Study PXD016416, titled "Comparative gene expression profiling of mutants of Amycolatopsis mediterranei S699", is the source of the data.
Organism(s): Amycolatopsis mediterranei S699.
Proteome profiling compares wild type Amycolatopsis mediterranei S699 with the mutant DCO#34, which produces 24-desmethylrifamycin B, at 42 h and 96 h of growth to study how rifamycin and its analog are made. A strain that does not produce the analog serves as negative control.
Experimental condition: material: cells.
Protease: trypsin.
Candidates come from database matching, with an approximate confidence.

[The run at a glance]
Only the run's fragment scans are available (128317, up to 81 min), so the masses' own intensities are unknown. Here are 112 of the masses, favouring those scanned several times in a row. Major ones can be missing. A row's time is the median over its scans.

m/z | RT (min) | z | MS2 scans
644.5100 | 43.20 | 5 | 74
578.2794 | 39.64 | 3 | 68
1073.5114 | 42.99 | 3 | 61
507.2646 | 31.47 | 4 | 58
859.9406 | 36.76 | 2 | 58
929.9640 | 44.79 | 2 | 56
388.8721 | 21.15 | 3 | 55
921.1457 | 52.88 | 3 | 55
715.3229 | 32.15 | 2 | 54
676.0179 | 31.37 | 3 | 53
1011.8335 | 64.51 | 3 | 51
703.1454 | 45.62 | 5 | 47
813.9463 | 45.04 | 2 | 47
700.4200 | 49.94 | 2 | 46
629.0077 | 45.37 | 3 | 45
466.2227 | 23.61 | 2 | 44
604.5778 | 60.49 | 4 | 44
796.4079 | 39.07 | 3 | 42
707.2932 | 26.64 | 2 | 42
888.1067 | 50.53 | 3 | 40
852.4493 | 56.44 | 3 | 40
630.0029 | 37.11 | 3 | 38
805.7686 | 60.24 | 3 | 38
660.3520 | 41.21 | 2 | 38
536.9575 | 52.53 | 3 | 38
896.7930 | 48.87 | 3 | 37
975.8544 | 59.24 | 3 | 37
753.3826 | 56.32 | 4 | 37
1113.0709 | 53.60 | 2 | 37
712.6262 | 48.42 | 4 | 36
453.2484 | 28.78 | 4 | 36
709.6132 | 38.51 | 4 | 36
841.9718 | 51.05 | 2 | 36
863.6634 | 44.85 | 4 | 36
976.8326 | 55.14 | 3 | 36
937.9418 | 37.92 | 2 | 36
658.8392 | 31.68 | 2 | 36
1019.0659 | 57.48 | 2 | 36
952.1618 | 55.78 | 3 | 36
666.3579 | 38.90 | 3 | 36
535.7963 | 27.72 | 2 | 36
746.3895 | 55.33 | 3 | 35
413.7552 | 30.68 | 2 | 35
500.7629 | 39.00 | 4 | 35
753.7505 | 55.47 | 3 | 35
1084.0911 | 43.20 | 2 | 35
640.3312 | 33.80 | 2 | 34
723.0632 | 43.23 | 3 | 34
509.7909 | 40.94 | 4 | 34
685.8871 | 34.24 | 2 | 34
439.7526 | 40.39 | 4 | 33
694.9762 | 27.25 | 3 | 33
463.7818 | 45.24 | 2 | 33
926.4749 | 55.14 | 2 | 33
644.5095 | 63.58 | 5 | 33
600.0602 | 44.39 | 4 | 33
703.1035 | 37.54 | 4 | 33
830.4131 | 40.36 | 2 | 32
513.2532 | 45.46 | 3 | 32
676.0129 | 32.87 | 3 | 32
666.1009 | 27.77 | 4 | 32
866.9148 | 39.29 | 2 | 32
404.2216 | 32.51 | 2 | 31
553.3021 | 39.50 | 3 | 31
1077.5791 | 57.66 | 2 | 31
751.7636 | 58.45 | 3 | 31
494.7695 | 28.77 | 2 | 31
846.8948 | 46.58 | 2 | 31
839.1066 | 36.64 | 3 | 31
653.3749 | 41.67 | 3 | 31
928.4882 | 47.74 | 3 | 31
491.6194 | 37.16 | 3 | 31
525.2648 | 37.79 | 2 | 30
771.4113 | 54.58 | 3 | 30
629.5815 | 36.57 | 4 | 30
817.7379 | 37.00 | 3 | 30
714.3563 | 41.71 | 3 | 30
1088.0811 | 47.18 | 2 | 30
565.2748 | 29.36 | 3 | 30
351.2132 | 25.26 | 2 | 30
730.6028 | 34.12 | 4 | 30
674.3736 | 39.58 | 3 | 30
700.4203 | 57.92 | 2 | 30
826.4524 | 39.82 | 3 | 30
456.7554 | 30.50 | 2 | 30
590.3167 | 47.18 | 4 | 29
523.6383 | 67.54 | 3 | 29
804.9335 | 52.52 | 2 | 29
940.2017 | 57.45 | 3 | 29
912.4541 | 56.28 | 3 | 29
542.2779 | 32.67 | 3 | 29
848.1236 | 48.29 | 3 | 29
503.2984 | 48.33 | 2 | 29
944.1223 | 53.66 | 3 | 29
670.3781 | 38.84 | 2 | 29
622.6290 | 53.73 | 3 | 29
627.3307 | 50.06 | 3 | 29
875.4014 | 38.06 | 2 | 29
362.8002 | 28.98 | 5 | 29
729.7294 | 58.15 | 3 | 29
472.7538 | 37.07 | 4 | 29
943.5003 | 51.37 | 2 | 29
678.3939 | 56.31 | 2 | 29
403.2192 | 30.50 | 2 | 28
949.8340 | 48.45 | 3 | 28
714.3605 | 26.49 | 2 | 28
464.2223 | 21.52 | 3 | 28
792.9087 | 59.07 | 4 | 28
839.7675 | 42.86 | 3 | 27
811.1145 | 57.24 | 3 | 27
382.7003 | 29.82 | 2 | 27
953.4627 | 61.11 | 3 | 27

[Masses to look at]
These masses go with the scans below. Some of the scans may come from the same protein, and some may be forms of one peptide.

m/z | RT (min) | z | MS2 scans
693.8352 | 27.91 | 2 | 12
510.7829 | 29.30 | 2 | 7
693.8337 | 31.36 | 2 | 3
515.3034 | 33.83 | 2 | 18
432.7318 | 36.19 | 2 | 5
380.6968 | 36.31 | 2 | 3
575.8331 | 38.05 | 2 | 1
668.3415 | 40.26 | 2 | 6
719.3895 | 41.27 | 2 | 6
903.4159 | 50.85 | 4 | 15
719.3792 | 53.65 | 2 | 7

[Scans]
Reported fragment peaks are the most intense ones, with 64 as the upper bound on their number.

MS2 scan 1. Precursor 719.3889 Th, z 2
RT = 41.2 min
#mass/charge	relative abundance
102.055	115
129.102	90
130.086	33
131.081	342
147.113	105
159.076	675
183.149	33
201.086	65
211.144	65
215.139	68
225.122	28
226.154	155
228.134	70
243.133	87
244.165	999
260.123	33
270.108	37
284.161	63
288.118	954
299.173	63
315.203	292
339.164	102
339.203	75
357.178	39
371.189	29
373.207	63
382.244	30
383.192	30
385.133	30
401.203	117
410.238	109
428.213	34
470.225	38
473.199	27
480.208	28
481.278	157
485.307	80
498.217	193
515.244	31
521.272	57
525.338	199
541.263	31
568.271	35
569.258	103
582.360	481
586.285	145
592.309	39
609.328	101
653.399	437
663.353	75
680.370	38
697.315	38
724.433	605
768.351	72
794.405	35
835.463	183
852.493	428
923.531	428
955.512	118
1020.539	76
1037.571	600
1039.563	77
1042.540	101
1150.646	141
Putative peptide: SAELNAQAAGPLAPK, firm
Assigned peaks:
102.06 → Imm-E
129.10 → y1-H2O
130.09 → y1-NH3
131.08 → a2
147.11 → y1
159.08 → b2
183.15 → int. PL-CO
201.09 → int. AE
211.14 → int. PL
215.14 → int. EL-CO
225.12 → int. EL-H2O
226.15 → y2-H2O
228.13 → int. LN
243.13 → int. EL
244.17 → y2
260.12 → a3
270.11 → b3-H2O
288.12 → b3
299.17 → int. LNA
315.20 → y3
339.16 → int. ELN-H2O
339.20 → int. AGPL
357.18 → int. ELN
373.21 → a4
383.19 → b4-H2O
401.20 → b4
428.21 → int. AELN
498.22 → b5-NH3
515.24 → b5
525.34 → y5
568.27 → b6-H2O
569.26 → b6-NH3
582.36 → y6
586.29 → b6
653.40 → y7
697.32 → b7-NH3
724.43 → y8
768.35 → b8-NH3
835.46 → y9-NH3
852.49 → y9
923.53 → y10
1020.54 → y11-NH3
1037.57 → y11
1150.65 → y12

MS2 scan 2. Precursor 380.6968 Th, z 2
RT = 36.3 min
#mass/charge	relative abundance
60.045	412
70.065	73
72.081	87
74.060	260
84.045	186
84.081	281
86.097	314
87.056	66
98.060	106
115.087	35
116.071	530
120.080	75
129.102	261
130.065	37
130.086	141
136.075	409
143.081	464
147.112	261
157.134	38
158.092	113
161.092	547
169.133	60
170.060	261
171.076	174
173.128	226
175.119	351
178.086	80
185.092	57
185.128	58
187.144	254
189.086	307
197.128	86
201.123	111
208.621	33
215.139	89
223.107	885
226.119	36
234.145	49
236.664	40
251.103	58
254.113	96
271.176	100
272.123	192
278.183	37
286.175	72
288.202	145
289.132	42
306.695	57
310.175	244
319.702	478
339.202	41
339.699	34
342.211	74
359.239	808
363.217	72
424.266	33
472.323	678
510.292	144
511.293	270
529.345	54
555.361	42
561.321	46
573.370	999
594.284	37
Putative peptide: unassigned

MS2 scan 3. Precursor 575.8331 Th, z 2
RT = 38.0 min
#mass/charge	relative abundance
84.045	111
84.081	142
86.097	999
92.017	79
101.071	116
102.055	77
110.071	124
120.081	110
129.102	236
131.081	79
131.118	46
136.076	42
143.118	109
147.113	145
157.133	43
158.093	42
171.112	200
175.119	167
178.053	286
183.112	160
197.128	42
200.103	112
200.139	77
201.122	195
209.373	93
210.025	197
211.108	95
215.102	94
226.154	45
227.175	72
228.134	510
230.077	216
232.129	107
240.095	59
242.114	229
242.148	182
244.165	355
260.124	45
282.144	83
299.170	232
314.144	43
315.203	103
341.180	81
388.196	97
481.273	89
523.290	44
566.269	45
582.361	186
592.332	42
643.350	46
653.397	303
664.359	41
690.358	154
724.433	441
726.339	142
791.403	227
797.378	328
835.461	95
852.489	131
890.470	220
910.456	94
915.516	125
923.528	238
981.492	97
Compared with scan 1, this peptide measures about 287.11 Da lighter. Recurring here: scan 1's y1, y2, y3, y6, y7, y8, y9 and y10. Shifted by that mass: that scan's b5 to 228.13 (b2 here), b6 to 299.17 (b3 here).
Putative peptide: LNAQAAGPLAPK, firm
Assigned peaks:
84.05 → Imm-Q-NH3
84.08 → Imm-K-NH3
86.10 → Imm-L/I
101.07 → Imm-Q
129.10 → y1-H2O
147.11 → y1
200.10 → int. AQ
200.14 → a2
211.11 → b2-NH3
226.15 → y2-H2O
228.13 → b2
244.17 → y2
282.14 → b3-NH3
299.17 → b3
314.14 → int. NAQ
315.20 → y3
582.36 → y6
653.40 → y7
724.43 → y8
835.46 → y9-NH3
852.49 → y9
890.47 → b10-NH3
923.53 → y10

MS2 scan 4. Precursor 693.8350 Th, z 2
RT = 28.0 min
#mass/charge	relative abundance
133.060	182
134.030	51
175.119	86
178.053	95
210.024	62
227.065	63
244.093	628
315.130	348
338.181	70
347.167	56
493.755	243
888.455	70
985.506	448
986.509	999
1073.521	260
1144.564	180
Putative peptide: DQASPGATQAIGDR, good
Assigned peaks:
175.12 → y1
227.07 → b2-NH3
244.09 → b2
315.13 → b3
347.17 → y3
888.46 → y9
985.51 → y10

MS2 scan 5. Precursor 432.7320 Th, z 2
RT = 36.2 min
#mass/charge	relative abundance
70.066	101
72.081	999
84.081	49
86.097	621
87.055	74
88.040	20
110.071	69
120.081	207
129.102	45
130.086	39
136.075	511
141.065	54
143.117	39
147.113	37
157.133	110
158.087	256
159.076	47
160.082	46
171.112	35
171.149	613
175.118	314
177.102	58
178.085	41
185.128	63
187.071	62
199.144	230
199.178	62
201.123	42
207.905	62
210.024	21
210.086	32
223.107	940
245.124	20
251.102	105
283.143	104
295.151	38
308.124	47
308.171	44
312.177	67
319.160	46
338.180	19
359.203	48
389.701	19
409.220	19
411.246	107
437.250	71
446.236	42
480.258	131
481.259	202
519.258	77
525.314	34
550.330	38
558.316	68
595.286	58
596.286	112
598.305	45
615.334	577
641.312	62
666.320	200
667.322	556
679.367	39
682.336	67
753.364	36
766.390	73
Putative peptide: VVADAFSR, firm
Assigned peaks:
72.08 → Imm-V
88.04 → Imm-D
120.08 → Imm-F
171.15 → a2
175.12 → y1
199.14 → b2
245.12 → y2-NH3
409.22 → y3
480.26 → y4
595.29 → y5
666.32 → y6
Probably co-isolated: SYGFVHR (2+, m/z 433.22): b2 251.10, b3 308.12, y2 312.18, y3 411.25, y4 558.32, y5 615.33

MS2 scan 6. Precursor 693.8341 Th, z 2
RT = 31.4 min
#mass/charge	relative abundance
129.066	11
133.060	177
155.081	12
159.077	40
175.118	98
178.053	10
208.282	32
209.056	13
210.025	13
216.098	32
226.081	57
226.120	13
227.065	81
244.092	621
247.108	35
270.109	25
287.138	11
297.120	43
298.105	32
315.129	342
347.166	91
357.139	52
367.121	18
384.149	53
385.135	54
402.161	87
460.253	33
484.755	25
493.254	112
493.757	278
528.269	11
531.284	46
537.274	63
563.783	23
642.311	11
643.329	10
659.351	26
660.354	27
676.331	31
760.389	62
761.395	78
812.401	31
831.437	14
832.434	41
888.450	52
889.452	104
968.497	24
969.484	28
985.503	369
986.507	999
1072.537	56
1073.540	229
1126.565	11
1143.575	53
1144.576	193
The same precursor as scan 4, but 3 min later. Shared peaks include that scan's b2, b3, y1, y3, y9 and y10.
Putative peptide: DQASPGATQAIGDR, firm
Assigned peaks:
129.07 → int. GA
155.08 → int. PG
159.08 → int. AS
175.12 → y1
216.10 → a2
226.08 → b2-H2O
226.12 → int. PGA
227.07 → b2-NH3
244.09 → b2
287.14 → a3
297.12 → b3-H2O
298.11 → b3-NH3
315.13 → b3
347.17 → y3
384.15 → b4-H2O
385.14 → b4-NH3
402.16 → b4
460.25 → y4
493.25 → y10^2+
531.28 → y5
659.35 → y6
760.39 → y7
831.44 → y8
888.45 → y9
985.50 → y10
1072.54 → y11
1143.58 → y12

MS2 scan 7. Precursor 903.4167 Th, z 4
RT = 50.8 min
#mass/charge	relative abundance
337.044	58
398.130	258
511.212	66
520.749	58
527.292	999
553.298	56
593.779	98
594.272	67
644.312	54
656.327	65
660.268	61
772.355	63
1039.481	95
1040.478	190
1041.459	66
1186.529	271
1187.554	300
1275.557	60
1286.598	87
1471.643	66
Putative peptide: no peptide assigned

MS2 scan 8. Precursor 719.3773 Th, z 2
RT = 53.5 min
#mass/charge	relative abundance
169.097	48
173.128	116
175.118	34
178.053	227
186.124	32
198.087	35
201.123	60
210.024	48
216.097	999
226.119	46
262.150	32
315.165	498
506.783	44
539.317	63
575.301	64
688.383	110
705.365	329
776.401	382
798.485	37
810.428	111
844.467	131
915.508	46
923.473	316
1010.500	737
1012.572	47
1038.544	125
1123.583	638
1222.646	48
Putative peptide: TNVLSFAGSLWSR, firm
Assigned peaks:
173.13 → int. LS-CO
175.12 → y1
198.09 → b2-H2O
201.12 → int. LS
216.10 → b2
262.15 → y2
315.17 → b3
705.37 → y6
776.40 → y7
923.47 → y8
1010.50 → y9
1123.58 → y10
1222.65 → y11

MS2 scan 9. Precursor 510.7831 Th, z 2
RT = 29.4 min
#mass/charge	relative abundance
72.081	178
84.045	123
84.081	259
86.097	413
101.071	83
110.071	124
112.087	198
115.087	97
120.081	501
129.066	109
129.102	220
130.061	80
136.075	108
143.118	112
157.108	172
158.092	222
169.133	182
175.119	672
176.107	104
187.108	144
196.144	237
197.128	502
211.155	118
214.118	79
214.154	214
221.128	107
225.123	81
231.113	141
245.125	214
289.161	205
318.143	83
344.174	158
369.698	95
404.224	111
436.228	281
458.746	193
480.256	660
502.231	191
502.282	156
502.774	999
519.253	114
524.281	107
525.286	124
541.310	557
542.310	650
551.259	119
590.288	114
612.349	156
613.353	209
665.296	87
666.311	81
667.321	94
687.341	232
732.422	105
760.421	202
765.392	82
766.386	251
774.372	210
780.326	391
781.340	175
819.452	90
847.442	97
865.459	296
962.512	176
Against scan 5, this peptide measures about 156.10 Da heavier. Recurring here: that scan's y1, y4 and y6.
Putative peptide: RVVADAFSR, firm
Assigned peaks:
72.08 → Imm-V
112.09 → Imm-R-NH3
120.08 → Imm-F
157.11 → y1-H2O
158.09 → y1-NH3
175.12 → y1
245.13 → y2-NH3
480.26 → y4
524.28 → b5-NH3
541.31 → b5
612.35 → b6
666.31 → y6
765.39 → y7
847.44 → y8-NH3
Probably co-isolated: QIDNDFGGR (2+, m/z 511.24): y3 289.16, y4 436.23, y5 551.26, y6 665.30, y7 780.33

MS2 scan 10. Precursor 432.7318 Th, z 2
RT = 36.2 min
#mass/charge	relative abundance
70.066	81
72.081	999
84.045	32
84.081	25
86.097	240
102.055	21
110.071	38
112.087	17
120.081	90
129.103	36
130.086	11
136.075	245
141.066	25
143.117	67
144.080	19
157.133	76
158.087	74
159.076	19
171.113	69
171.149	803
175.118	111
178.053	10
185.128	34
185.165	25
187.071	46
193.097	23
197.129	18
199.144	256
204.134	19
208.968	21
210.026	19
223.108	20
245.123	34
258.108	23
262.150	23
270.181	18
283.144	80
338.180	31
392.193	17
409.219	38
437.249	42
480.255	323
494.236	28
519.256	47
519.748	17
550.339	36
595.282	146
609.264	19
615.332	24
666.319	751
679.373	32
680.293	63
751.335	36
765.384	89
Same precursor as scan 5 and at about the same time. Recurring here: scan 5's b2, y1, y3, y4, y5 and y6.
Putative peptide: VVADAFSR, firm
Assigned peaks:
72.08 → Imm-V
112.09 → Imm-R-NH3
120.08 → Imm-F
143.12 → int. VA-CO
159.08 → int. AD-CO
171.11 → int. VA
171.15 → a2
175.12 → y1
187.07 → int. AD
199.14 → b2
245.12 → y2-NH3
258.11 → int. ADA
262.15 → y2
270.18 → b3
392.19 → y3-NH3
409.22 → y3
480.26 → y4
595.28 → y5
666.32 → y6
765.38 → y7

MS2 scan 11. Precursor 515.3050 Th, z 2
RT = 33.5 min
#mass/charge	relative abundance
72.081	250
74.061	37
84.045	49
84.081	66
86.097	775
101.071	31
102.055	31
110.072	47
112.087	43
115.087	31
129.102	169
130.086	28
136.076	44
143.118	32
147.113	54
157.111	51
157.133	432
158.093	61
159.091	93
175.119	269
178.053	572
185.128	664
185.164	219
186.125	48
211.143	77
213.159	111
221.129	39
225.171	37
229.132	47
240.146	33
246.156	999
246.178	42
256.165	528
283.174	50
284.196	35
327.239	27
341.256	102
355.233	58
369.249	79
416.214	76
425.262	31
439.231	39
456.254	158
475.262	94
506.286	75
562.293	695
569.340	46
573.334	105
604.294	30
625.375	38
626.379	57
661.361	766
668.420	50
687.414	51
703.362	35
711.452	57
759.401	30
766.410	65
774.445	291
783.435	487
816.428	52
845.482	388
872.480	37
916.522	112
Putative peptide: LAALVSSNVR, firm
Assigned peaks:
72.08 → Imm-V
86.10 → Imm-L/I
112.09 → Imm-R-NH3
157.13 → a2
158.09 → y1-NH3
175.12 → y1
185.13 → b2
185.16 → int. LV-CO
213.16 → int. LV
256.17 → b3
284.20 → int. ALV
341.26 → a4
355.23 → int. AALV
369.25 → b4
475.26 → y4
562.29 → y5
661.36 → y6
774.45 → y7
845.48 → y8
916.52 → y9
Probably co-isolated: RIADLVDAR (2+, m/z 514.80): y2 246.16, b4 456.25, b5 569.34, y5 573.33, y7 759.40, b7 783.44, y8 872.48

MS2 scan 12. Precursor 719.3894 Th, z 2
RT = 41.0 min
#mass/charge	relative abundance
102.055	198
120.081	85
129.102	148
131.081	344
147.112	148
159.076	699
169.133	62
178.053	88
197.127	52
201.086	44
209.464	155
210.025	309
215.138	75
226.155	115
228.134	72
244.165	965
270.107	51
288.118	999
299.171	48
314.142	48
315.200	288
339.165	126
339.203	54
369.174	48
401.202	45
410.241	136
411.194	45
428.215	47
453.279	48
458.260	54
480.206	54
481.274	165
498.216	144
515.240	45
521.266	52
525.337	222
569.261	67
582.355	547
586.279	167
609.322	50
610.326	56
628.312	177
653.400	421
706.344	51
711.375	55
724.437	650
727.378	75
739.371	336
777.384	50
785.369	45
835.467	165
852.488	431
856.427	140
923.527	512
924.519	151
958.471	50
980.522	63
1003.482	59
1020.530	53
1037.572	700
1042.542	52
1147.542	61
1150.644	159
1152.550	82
Same precursor as scan 1 and at about the same time. The peaks in common include that scan's y5, y6, y7, y8, y9, y10, y11 and y12.
Putative peptide: SAELNAQAAGPLAPK, firm
Assigned peaks:
102.06 → Imm-E
129.10 → y1-H2O
131.08 → a2
147.11 → y1
159.08 → b2
201.09 → int. AE
226.16 → y2-H2O
228.13 → int. LN
244.17 → y2
270.11 → b3-H2O
288.12 → b3
299.17 → int. LNA
314.14 → int. NAQ
315.20 → y3
339.20 → int. AGPL
401.20 → b4
428.22 → int. AELN
498.22 → b5-NH3
515.24 → b5
525.34 → y5
569.26 → b6-NH3
582.36 → y6
586.28 → b6
653.40 → y7
724.44 → y8
785.37 → b8
835.47 → y9-NH3
852.49 → y9
923.53 → y10
1020.53 → y11-NH3
1037.57 → y11
1150.64 → y12

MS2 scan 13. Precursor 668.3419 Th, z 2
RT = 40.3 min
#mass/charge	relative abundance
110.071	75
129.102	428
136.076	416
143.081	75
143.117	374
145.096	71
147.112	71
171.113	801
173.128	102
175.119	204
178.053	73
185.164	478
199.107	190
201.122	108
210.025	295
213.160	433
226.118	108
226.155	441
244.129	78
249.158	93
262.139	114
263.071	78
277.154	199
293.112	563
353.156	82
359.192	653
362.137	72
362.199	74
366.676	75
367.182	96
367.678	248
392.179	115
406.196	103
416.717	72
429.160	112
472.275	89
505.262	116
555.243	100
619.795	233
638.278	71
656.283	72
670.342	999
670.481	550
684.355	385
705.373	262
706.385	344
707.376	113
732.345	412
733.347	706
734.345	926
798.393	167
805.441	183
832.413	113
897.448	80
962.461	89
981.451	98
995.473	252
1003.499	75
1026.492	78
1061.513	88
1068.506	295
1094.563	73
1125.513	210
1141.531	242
Putative peptide: VAVDM[Oxidation]VTELQSK, speculative or VLYEVPAM[Oxidation]QGGR, speculative
Different peptides fit this precursor.
Assigned peaks (first sequence):
129.10 → y1-H2O
143.12 → a2
147.11 → y1
171.11 → b2
362.20 → y3
705.37 → y6
732.35 → b7

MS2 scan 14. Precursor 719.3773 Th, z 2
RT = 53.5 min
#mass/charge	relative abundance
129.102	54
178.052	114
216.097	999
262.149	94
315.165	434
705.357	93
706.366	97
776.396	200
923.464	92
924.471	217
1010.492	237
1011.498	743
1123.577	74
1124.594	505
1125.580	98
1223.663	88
Same precursor as scan 8 and at about the same time. Recurring here: that scan's b2, b3, y2, y6, y7, y8, y9 and y10.
Putative peptide: TNVLSFAGSLWSR, firm
Assigned peaks:
216.10 → b2
262.15 → y2
315.17 → b3
705.36 → y6
776.40 → y7
923.46 → y8
1010.49 → y9
1123.58 → y10

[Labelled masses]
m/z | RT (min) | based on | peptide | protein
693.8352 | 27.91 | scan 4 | DQASPGATQAIGDR | leuB
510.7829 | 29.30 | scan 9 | RVVADAFSR | leuB
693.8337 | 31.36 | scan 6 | DQASPGATQAIGDR | leuB
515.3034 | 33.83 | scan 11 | LAALVSSNVR | leuB
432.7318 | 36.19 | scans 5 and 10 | VVADAFSR | leuB
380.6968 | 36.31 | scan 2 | unlabelled | -
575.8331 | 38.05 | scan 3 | LNAQAAGPLAPK | Acyl carrier protein (A0A9R0NQE3)
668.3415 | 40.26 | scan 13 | VAVDM[Oxidation]VTELQSK (only a guess) | Acyl carrier protein (A0A9R0NQE3), if the peptide is right
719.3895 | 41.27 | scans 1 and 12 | SAELNAQAAGPLAPK | Acyl carrier protein (A0A9R0NQE3)
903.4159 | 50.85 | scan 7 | unlabelled | -
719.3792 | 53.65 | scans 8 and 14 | TNVLSFAGSLWSR | leuB

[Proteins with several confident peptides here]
- Scans 1, 3 and 12: 2 peptides of Acyl carrier protein (RAM_01065, A0A9R0NQE3). These scans cover residues 2-16 of its 90 residues. Scan 13 may belong here too.
- Scans 4, 5, 6, 8, 9, 10, 11 and 14: 5 peptides of 3-isopropylmalate dehydrogenase (leuB, A0A9R0U733). These scans cover residues 157-165, 180-192 and 320-343 of its 345 residues.